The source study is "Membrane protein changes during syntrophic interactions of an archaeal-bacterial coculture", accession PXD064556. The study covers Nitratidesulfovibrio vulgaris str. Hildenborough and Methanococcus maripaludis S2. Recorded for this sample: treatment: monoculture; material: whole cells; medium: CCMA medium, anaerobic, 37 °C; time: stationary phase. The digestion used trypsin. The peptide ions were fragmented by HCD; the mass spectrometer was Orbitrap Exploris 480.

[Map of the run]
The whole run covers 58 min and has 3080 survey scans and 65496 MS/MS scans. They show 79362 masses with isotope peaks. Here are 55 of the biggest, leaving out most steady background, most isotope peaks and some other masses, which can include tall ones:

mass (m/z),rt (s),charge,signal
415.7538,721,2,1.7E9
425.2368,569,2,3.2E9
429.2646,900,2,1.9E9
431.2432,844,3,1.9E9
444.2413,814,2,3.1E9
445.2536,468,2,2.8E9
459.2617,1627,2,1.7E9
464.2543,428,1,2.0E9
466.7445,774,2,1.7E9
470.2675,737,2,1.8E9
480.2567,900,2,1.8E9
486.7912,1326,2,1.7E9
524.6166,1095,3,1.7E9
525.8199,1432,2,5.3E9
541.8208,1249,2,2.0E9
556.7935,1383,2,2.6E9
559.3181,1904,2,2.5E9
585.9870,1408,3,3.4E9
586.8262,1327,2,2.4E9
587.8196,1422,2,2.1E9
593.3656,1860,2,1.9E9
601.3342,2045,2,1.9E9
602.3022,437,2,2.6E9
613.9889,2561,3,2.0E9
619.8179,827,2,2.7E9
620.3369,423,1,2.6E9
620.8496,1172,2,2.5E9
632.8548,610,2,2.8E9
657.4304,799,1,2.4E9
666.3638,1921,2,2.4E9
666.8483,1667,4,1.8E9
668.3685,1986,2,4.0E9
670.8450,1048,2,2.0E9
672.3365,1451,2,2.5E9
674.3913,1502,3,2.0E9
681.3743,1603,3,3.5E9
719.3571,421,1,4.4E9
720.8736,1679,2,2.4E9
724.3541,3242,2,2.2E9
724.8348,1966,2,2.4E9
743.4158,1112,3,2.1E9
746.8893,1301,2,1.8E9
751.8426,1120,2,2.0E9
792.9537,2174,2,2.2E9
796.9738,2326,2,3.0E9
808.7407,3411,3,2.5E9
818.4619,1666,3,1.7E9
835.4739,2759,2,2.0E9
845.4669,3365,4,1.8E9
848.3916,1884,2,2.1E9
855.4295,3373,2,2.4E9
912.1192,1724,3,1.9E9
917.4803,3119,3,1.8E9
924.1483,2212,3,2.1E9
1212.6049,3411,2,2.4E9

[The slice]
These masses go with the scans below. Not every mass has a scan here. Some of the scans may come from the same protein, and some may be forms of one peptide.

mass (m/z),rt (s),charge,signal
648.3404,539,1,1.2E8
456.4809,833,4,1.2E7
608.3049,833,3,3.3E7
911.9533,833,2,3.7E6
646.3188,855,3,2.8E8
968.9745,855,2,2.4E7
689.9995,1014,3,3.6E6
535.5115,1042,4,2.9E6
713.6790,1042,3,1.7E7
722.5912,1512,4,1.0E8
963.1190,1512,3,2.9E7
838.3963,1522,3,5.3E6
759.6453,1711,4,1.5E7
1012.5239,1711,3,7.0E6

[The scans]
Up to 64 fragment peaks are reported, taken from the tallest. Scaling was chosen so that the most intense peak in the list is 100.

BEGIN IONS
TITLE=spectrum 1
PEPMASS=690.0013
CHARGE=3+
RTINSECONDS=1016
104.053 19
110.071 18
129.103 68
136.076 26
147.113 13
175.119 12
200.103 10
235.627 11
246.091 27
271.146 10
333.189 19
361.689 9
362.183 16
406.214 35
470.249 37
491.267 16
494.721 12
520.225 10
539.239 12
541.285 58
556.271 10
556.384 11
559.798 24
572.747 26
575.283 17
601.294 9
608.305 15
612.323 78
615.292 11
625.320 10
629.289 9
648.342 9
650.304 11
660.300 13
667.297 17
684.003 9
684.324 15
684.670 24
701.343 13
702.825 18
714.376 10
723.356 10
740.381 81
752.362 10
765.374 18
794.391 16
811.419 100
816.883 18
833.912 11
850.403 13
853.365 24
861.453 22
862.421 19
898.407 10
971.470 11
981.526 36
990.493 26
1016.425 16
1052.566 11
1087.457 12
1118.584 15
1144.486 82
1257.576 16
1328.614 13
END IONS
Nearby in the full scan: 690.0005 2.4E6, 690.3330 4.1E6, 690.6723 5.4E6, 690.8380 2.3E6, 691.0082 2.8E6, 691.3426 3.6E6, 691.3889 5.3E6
ID: MNVGHQGEYAGIAQAAHSAR
Estimated confidence: confident
From: Methyl-coenzyme M reductase subunit alpha (mcrA, Q6LWZ5)
Ions assigned:
104.053: imm M
110.071: imm H
136.076: imm Y
175.119: y1
200.103: int AQ
235.627: y4(2+)
246.091: b2
271.146: y5(2+)
333.189: y3
361.689: y7-H2O(2+)
362.183: y7-NH3(2+)
406.214: y8(2+)
470.249: y4
491.267: y10(2+)
539.239: b5
541.285: y5
572.747: b11(2+)
575.283: y17(3+)
608.305: y18(3+)
612.323: y6
629.289: b12(2+)
667.297: b6
684.003: precursor-H2O(3+)
684.324: precursor-NH3(3+)
701.343: y14(2+)
723.356: y7-NH3
740.381: y7
765.374: y15(2+)
794.391: y8-NH3
811.419: y8
833.912: y16(2+)
853.365: b8
862.421: y17(2+)
981.526: y10
1016.425: b9
1052.566: y11
1087.457: b10
1144.486: b11
1257.576: b12
1328.614: b13

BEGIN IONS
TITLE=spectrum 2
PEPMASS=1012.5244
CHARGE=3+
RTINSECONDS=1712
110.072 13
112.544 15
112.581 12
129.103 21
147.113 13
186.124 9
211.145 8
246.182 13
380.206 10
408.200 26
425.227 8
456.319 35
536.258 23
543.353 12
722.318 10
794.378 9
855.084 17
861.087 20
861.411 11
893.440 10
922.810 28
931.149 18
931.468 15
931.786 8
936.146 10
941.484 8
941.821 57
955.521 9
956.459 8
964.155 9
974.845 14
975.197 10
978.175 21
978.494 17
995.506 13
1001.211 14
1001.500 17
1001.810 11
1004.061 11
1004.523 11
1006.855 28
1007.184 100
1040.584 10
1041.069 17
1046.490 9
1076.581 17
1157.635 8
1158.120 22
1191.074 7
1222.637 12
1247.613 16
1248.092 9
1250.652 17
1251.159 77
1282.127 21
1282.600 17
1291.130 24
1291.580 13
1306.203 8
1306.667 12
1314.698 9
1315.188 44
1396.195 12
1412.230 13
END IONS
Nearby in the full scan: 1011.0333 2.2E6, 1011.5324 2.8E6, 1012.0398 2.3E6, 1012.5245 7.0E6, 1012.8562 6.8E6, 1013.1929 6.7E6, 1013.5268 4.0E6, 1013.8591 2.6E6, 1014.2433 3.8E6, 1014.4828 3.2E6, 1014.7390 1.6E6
ID: NVGHQGEYAGIAQAAHSARGDAFALSPLVK
Estimated confidence: fairly confident
From: Methyl-coenzyme M reductase subunit alpha (mcrA, Q6LWZ5)
Ions assigned:
110.072: imm H
129.103: y1-H2O
147.113: y1
186.124: a2
246.182: y2
380.206: a4
408.200: b4
456.319: y4
536.258: b5
543.353: y5
722.318: b7
794.378: b16-NH3(2+)
941.484: y28(3+)
955.521: y19(2+)
1006.855: precursor-NH3(3+)
1040.584: y21(2+)
1157.635: y23(2+)
1250.652: y25(2+)
1282.127: b26-NH3(2+)
1314.698: y26(2+)

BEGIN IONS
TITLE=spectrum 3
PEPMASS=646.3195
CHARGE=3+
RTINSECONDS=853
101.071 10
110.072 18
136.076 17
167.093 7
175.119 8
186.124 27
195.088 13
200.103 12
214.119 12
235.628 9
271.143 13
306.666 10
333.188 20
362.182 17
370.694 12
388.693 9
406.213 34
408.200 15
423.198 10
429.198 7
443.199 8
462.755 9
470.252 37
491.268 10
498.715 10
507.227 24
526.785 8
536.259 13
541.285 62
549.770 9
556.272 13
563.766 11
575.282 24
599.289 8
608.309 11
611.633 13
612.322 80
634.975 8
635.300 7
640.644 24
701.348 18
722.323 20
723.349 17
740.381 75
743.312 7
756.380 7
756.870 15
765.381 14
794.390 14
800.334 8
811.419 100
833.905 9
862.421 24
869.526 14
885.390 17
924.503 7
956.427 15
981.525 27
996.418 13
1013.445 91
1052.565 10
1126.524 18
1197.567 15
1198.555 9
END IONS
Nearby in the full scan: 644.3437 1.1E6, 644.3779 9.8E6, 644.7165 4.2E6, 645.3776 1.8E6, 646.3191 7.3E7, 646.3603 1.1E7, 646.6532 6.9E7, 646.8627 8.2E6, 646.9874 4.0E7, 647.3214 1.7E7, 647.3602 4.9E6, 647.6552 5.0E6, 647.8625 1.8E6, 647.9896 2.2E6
Relative to scan 1, the neutral mass is about 131.05 Da lighter. The peaks in common include that scan's y10(2+), y11, y14(2+), y15(2+), y16(2+), y17(2+), y17(3+) and y18(3+). Moved by the same mass: scan 1's b5 to 408.200 (b4 here), b6 to 536.259 (b5 here), b8 to 722.323 (b7 here), b9 to 885.390 (b8 here), b10 to 956.427 (b9 here).
ID: NVGHQGEYAGIAQAAHSAR
Estimated confidence: confident
From: Methyl-coenzyme M reductase subunit alpha (mcrA, Q6LWZ5)
Ions assigned:
101.071: imm Q
110.072: imm H
136.076: imm Y
167.093: int GH-CO
175.119: y1
186.124: a2
195.088: int GH
200.103: int AQ
214.119: b2
235.628: y4(2+)
271.143: b3
306.666: y6(2+)
333.188: y3
362.182: y7-NH3(2+)
370.694: y7(2+)
406.213: y8(2+)
408.200: b4
443.199: b8(2+)
462.755: y9(2+)
470.252: y4
491.268: y10(2+)
498.715: b10-NH3(2+)
507.227: b10(2+)
526.785: y11(2+)
536.259: b5
541.285: y5
556.272: y16(3+)
563.766: b11(2+)
575.282: y17(3+)
599.289: b12(2+)
608.309: y18(3+)
612.322: y6
640.644: precursor-NH3(3+)
701.348: y14(2+)
722.323: b7
723.349: y7-NH3
740.381: y7
756.380: y15-H2O(2+)
756.870: y15-NH3(2+)
765.381: y15(2+)
794.390: y8-NH3
811.419: y8
833.905: y16(2+)
862.421: y17(2+)
885.390: b8
924.503: y9
956.427: b9
981.525: y10
996.418: b10-NH3
1013.445: b10
1052.565: y11
1126.524: b11
1197.567: b12

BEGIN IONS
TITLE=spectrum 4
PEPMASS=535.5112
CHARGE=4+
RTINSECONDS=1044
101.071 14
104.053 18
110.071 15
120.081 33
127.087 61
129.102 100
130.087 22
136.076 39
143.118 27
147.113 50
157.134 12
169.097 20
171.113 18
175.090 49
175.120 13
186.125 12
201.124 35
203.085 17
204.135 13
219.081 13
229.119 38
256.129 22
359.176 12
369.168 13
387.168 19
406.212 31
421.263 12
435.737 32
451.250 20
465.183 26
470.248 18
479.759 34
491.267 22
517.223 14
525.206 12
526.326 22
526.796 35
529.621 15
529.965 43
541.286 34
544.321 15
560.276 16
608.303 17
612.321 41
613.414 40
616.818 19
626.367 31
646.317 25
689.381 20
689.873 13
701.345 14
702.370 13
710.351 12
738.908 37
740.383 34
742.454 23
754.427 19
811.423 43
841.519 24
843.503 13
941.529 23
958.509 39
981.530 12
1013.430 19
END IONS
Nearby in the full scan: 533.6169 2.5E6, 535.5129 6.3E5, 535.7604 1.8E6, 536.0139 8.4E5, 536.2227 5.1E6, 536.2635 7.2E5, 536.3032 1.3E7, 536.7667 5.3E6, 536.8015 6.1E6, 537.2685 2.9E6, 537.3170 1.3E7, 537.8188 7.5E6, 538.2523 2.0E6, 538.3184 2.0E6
Compared with scan 1, this peptide measures about 71.03 Da heavier. Shared peaks include scan 1's y6, y7, y8, y8(2+), y10, y10(2+), y14(2+) and y18(3+).
ID: AMNVGHQGEYAGIAQAAHSAR
Estimated confidence: confident
From: Methyl-coenzyme M reductase subunit alpha (mcrA, Q6LWZ5)
Ions assigned:
101.071: imm Q
104.053: imm M
110.071: imm H
136.076: imm Y
175.090: a2
175.120: y1
203.085: b2
406.212: y8(2+)
470.248: y4
491.267: y10(2+)
541.286: y5
608.303: y18(3+)
612.321: y6
646.317: y19(3+)
701.345: y14(2+)
740.383: y7
811.423: y8
981.530: y10

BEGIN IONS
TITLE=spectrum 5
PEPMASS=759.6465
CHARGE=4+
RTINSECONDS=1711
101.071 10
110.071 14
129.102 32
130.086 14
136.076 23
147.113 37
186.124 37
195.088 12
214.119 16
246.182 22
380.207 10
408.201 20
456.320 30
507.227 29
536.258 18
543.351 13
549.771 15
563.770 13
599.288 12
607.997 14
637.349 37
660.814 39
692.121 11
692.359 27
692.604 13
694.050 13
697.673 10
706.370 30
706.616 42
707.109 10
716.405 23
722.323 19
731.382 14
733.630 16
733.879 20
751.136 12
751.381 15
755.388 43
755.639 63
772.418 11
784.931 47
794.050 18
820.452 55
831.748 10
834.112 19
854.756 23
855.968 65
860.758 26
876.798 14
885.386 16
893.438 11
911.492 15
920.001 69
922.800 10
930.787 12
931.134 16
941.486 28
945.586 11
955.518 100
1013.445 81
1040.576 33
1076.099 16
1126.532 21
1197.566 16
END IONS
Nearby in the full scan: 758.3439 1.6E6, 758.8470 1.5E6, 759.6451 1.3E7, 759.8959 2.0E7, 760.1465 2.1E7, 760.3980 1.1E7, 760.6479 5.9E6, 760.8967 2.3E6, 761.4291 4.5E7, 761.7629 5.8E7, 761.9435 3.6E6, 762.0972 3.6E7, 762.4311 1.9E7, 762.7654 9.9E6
The same neutral mass as scan 2, at another charge and at about the same time. Shared peaks include scan 2's b7, y1, y2, y4, y5, y19(2+), y21(2+) and y28(3+).
ID: NVGHQGEYAGIAQAAHSARGDAFALSPLVK
Estimated confidence: confident
From: Methyl-coenzyme M reductase subunit alpha (mcrA, Q6LWZ5)
Ions assigned:
101.071: imm Q
110.071: imm H
129.102: y1-H2O
130.086: y1-NH3
136.076: imm Y
147.113: y1
186.124: a2
195.088: int GH
214.119: b2
246.182: y2
380.207: a4
408.201: b4
456.320: y4
507.227: b10(2+)
536.258: b5
543.351: y5
563.770: b11(2+)
599.288: b12(2+)
637.349: y19(3+)
694.050: y21(3+)
697.673: b21(3+)
706.370: y28(4+)
706.616: y28(4+)+i
716.405: y14(2+)
722.323: b7
755.388: precursor-NH3(4+)
755.639: precursor-NH3(4+)+i
784.931: y15(2+)
794.050: b24(3+)
820.452: y16(2+)
831.748: b25(3+)
834.112: y25(3+)
855.968: y17(2+)
860.758: b26(3+)
876.798: y26(3+)
885.386: b8
911.492: y18-NH3(2+)
920.001: y18(2+)
941.486: y28(3+)
945.586: y9
955.518: y19(2+)
1013.445: b10
1040.576: y21(2+)
1076.099: y22(2+)
1126.532: b11
1197.566: b12

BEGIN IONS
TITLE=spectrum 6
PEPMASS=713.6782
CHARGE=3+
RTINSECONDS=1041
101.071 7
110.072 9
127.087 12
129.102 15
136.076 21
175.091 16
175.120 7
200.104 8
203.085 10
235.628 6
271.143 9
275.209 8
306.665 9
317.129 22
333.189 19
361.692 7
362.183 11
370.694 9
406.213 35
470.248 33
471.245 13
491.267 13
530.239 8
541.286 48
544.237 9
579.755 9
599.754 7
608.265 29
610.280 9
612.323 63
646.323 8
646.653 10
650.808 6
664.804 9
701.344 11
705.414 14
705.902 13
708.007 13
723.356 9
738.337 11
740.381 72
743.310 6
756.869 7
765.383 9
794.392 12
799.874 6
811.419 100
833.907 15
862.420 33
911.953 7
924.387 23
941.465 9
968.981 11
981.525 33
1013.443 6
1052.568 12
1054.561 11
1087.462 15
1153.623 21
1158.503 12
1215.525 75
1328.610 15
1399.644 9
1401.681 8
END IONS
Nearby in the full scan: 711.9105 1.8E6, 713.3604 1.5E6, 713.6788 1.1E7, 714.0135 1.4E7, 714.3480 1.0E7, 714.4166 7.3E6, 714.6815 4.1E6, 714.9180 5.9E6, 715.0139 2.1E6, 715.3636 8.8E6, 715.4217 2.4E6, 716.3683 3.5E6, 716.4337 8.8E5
The same neutral mass as scan 4, in a different charge state and at about the same time. The peaks in common include that scan's y6, y7, y8, y8(2+), y10, y10(2+), y14(2+) and y19(3+).
ID: AMNVGHQGEYAGIAQAAHSAR
Estimated confidence: confident
From: Methyl-coenzyme M reductase subunit alpha (mcrA, Q6LWZ5)
Ions assigned:
101.071: imm Q
110.072: imm H
136.076: imm Y
175.091: a2
175.120: y1
200.104: int AQ
203.085: b2
235.628: y4(2+)
271.143: y5(2+)
306.665: y6(2+)
317.129: b3
333.189: y3
361.692: y7-H2O(2+)
362.183: y7-NH3(2+)
370.694: y7(2+)
406.213: y8(2+)
470.248: y4
491.267: y10(2+)
541.286: y5
544.237: b10(2+)
579.755: b11(2+)
599.754: b12-NH3(2+)
608.265: b12(2+)
610.280: b6
612.323: y6
646.323: y19(3+)
646.653: y19(3+)+i
664.804: b13(2+)
701.344: y14(2+)
708.007: precursor-NH3(3+)
723.356: y7-NH3
738.337: b7
740.381: y7
756.869: y15-NH3(2+)
765.383: y15(2+)
794.392: y8-NH3
799.874: b16(2+)
811.419: y8
833.907: y16(2+)
862.420: y17(2+)
911.953: y18(2+)
968.981: y19(2+)
981.525: y10
1052.568: y11
1087.462: b10
1158.503: b11
1215.525: b12
1328.610: b13
1399.644: b14
1401.681: y14

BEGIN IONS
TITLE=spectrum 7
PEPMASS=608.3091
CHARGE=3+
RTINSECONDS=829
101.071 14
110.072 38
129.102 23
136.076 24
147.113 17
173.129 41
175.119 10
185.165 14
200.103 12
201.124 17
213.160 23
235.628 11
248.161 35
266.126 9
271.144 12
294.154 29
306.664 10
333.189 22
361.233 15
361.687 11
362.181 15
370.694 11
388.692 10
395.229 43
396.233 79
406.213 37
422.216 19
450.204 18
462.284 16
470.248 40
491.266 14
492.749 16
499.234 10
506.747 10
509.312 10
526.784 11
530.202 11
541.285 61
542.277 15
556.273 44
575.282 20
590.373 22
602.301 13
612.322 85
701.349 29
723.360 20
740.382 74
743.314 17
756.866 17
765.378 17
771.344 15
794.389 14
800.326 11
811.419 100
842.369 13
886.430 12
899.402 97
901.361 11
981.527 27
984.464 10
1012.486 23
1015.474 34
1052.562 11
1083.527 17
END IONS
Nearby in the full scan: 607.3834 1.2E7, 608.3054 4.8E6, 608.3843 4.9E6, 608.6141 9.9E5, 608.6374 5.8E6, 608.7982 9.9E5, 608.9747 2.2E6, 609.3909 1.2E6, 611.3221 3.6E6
Against scan 3, the neutral mass is about 114.03 Da lighter. Recurring here: that scan's y10, y10(2+), y11, y11(2+), y14(2+), y15(2+), y16(3+) and y17(3+). Moved by the same mass, divided by the ion's charge: scan 3's b8 to 771.344 (b7 here), b10 to 899.402 (b9 here), b10(2+) to 450.204 (b9(2+) here), b11 to 1012.486 (b10 here), b11(2+) to 506.747 (b10(2+) here).
ID: VGHQGEYAGIAQAAHSAR
Estimated confidence: confident
From: Methyl-coenzyme M reductase subunit alpha (mcrA, Q6LWZ5)
Ions assigned:
101.071: imm Q
110.072: imm H
129.102: a2
136.076: imm Y
175.119: y1
200.103: int AQ
235.628: y4(2+)
266.126: int HQ
271.144: y5(2+)
294.154: b3
306.664: y6(2+)
333.189: y3
361.687: y7-H2O(2+)
362.181: y7-NH3(2+)
370.694: y7(2+)
406.213: y8(2+)
422.216: b4
450.204: b9(2+)
470.248: y4
491.266: y10(2+)
506.747: b10(2+)
526.784: y11(2+)
541.285: y5
556.273: y16(3+)
575.282: y17(3+)
602.301: precursor-H2O(3+)
612.322: y6
701.349: y14(2+)
723.360: y7-NH3
740.382: y7
756.866: y15-NH3(2+)
765.378: y15(2+)
771.344: b7
794.389: y8-NH3
811.419: y8
899.402: b9
981.527: y10
1012.486: b10
1052.562: y11
1083.527: b11

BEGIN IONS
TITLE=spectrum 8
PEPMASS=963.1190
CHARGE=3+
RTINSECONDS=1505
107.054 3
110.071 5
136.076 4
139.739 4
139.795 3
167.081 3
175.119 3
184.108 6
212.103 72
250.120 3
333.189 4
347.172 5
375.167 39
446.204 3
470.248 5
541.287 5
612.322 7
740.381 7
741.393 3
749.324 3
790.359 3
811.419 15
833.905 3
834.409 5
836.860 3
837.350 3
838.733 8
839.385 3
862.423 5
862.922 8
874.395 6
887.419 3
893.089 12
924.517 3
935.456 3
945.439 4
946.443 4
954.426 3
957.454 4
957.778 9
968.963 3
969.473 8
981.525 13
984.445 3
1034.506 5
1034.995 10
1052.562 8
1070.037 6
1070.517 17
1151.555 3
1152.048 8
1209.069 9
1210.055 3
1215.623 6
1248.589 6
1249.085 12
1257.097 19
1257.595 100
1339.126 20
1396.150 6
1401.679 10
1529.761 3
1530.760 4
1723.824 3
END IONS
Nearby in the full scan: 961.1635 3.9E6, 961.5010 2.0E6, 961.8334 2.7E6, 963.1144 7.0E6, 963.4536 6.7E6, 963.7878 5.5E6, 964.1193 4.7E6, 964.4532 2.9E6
Relative to scan 4, the neutral mass is about 748.32 Da heavier. The peaks in common include scan 4's y1, y4, y5, y6, y7, y8 and y10.
ID: PNYPNYAMNVGHQGEYAGIAQAAHSAR
Estimated confidence: confident
From: Methyl-coenzyme M reductase subunit alpha (mcrA, Q6LWZ5)
Ions assigned:
110.071: imm H
136.076: imm Y
175.119: y1
184.108: a2
212.103: b2
333.189: y3
347.172: a3
375.167: b3
446.204: int PNYA
470.248: y4
541.287: y5
612.322: y6
740.381: y7
749.324: b6
811.419: y8
833.905: y16(2+)
834.409: y16(2+)+i
836.860: b15(2+)
862.423: y17(2+)
862.922: y17(2+)+i
924.517: y9
957.454: precursor-NH3(3+)
968.963: y19(2+)
981.525: y10
1034.506: y20(2+)
1052.562: y11
1151.555: y22(2+)
1215.623: y12
1248.589: y24-NH3(2+)
1249.085: y24-NH3(2+)+i
1257.097: y24(2+)
1401.679: y14
1529.761: y15
1530.760: y15+i
1723.824: y17

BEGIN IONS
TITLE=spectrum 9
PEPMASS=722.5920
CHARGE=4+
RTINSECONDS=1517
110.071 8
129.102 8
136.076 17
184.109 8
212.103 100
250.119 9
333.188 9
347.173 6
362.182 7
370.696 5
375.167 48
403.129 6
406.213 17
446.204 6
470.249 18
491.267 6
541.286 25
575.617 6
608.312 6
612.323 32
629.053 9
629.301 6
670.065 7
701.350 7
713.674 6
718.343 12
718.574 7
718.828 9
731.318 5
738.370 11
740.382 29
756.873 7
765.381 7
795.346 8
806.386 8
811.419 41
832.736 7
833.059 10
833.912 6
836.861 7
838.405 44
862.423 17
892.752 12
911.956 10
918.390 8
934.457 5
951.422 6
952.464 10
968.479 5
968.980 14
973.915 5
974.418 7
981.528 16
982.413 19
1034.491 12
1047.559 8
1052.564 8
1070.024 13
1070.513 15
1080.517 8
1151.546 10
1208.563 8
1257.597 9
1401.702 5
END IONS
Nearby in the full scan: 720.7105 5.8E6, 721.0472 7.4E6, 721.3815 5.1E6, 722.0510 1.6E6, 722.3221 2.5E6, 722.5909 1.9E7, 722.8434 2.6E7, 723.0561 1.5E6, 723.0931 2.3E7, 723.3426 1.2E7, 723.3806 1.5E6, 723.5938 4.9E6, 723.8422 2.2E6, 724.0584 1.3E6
The same neutral mass as scan 8, in a different charge state and at about the same time. The peaks in common include scan 8's y10, y11, y14, y16(2+), y17(2+), y19(2+), y20(2+) and y22(2+).
ID: PNYPNYAMNVGHQGEYAGIAQAAHSAR
Estimated confidence: confident
From: Methyl-coenzyme M reductase subunit alpha (mcrA, Q6LWZ5)
Ions assigned:
110.071: imm H
136.076: imm Y
184.109: a2
212.103: b2
333.188: y3
347.173: a3
362.182: y7-NH3(2+)
370.696: y7(2+)
375.167: b3
406.213: y8(2+)
446.204: int PNYA
470.249: y4
491.267: y10(2+)
541.286: y5
608.312: y12(2+)
612.323: y6
629.053: y24(4+)
629.301: y24(4+)+i
701.350: y14(2+)
713.674: y21(3+)
718.343: precursor-NH3(4+)
731.318: b6-H2O
740.382: y7
756.873: y15-NH3(2+)
765.381: y15(2+)
811.419: y8
833.912: y16(2+)
836.861: b15(2+)
838.405: y24(3+)
862.423: y17(2+)
892.752: y25(3+)
911.956: y18(2+)
918.390: b16(2+)
951.422: b8
968.980: y19(2+)
973.915: b18-NH3(2+)
974.418: b18-NH3(2+)+i
981.528: y10
982.413: b18(2+)
1034.491: y20(2+)
1052.564: y11
1070.024: y21(2+)
1151.546: y22(2+)
1208.563: y23(2+)
1401.702: y14

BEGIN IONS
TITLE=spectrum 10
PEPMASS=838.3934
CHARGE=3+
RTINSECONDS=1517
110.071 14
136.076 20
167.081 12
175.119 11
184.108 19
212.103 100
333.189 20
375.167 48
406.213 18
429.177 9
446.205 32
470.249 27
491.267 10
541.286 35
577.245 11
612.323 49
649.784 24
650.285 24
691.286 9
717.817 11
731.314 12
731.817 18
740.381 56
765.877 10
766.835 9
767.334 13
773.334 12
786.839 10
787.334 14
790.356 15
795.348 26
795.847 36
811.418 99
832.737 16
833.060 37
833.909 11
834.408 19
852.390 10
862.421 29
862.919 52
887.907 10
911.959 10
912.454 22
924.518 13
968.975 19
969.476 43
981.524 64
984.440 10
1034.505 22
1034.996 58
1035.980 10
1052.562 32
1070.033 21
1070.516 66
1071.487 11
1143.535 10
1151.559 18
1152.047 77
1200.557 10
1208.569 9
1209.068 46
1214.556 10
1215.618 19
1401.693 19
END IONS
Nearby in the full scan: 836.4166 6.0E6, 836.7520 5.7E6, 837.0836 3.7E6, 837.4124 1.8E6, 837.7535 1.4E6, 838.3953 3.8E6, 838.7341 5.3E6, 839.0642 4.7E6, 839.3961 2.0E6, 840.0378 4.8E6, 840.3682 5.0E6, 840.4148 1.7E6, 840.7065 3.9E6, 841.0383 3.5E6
Relative to scan 4, this peptide measures about 374.14 Da heavier. Shared peaks include scan 4's y4, y5, y6, y7, y8, y8(2+), y10 and y10(2+).
ID: PNYAMNVGHQGEYAGIAQAAHSAR
Estimated confidence: fairly confident
From: Methyl-coenzyme M reductase subunit alpha (mcrA, Q6LWZ5)
Ions assigned:
110.071: imm H
136.076: imm Y
175.119: y1
184.108: a2
212.103: b2
333.189: y3
375.167: b3
406.213: y8(2+)
429.177: b4-NH3
446.205: b4
470.249: y4
491.267: y10(2+)
541.286: y5
577.245: b5
612.323: y6
649.784: b12(2+)
650.285: b12(2+)+i
691.286: b6
731.314: b13(2+)
731.817: b13(2+)+i
740.381: y7
766.835: b14(2+)
767.334: b14(2+)+i
773.334: b7-NH3
786.839: b15-NH3(2+)
787.334: b15-NH3(2+)+i
790.356: b7
795.348: b15(2+)
795.847: b15(2+)+i
811.418: y8
833.909: y16(2+)
834.408: y16(2+)+i
862.421: y17(2+)
862.919: y17(2+)+i
911.959: y18(2+)
968.975: y19(2+)
969.476: y19(2+)+i
981.524: y10
984.440: b9
1052.562: y11
1208.569: y23(2+)
1215.618: y12
1401.693: y14

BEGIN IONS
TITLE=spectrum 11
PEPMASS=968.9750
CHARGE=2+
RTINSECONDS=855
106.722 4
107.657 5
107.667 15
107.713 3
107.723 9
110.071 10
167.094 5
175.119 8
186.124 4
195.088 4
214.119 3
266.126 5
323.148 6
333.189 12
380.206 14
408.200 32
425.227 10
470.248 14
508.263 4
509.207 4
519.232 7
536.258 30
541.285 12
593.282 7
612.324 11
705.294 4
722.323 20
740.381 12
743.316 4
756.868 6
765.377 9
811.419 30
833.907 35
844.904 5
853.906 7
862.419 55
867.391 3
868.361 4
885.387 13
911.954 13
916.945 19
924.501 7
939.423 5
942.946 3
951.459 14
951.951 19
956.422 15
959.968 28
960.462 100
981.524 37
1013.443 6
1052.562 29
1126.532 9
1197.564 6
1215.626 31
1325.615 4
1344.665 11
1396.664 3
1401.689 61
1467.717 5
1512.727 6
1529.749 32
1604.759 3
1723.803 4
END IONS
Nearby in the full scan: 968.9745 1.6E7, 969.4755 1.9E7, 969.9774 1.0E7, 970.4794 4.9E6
Same neutral mass as scan 3, in a different charge state and at about the same time. Recurring here: scan 3's y7, y8, y9, y10, y11, y15(2+), y16(2+) and y17(2+).
ID: NVGHQGEYAGIAQAAHSAR
Estimated confidence: confident
From: Methyl-coenzyme M reductase subunit alpha (mcrA, Q6LWZ5)
Ions assigned:
110.071: imm H
167.094: int GH-CO
175.119: y1
186.124: a2
195.088: int GH
214.119: b2
266.126: int HQ
323.148: int GHQ
333.189: y3
380.206: a4
408.200: b4
470.248: y4
508.263: a5
519.232: b5-NH3
536.258: b5
541.285: y5
593.282: b6
612.324: y6
705.294: b7-NH3
722.323: b7
740.381: y7
756.868: y15-NH3(2+)
765.377: y15(2+)
811.419: y8
833.907: y16(2+)
853.906: y17-NH3(2+)
862.419: y17(2+)
868.361: b8-NH3
885.387: b8
911.954: y18(2+)
924.501: y9
956.422: b9
959.968: precursor-H2O(2+)
960.462: precursor-NH3(2+)
981.524: y10
1013.443: b10
1052.562: y11
1126.532: b11
1197.564: b12
1215.626: y12
1325.615: b13
1344.665: y13
1396.664: b14
1401.689: y14
1512.727: y15-NH3
1529.749: y15
1604.759: b16

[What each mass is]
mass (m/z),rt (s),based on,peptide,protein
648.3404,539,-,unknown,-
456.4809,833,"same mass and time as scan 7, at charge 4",VGHQGEYAGIAQAAHSAR,mcrA
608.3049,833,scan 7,VGHQGEYAGIAQAAHSAR,mcrA
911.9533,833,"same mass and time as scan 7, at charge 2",VGHQGEYAGIAQAAHSAR,mcrA
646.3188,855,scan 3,NVGHQGEYAGIAQAAHSAR,mcrA
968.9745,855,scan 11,NVGHQGEYAGIAQAAHSAR,mcrA
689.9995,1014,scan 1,MNVGHQGEYAGIAQAAHSAR,mcrA
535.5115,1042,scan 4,AMNVGHQGEYAGIAQAAHSAR,mcrA
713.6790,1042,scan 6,AMNVGHQGEYAGIAQAAHSAR,mcrA
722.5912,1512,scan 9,PNYPNYAMNVGHQGEYAGIAQAAHSAR,mcrA
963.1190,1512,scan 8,PNYPNYAMNVGHQGEYAGIAQAAHSAR,mcrA
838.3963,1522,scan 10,PNYAMNVGHQGEYAGIAQAAHSAR,mcrA
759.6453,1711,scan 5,NVGHQGEYAGIAQAAHSARGDAFALSPLVK,mcrA
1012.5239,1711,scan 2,NVGHQGEYAGIAQAAHSARGDAFALSPLVK,mcrA

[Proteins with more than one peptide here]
- Scans 1, 2, 3, 4, 5, 6, 7, 8, 9, 10 and 11: 7 peptides of Methyl-coenzyme M reductase subunit alpha (mcrA, Q6LWZ5). These scans cover residues 476-513 of its 553 residues.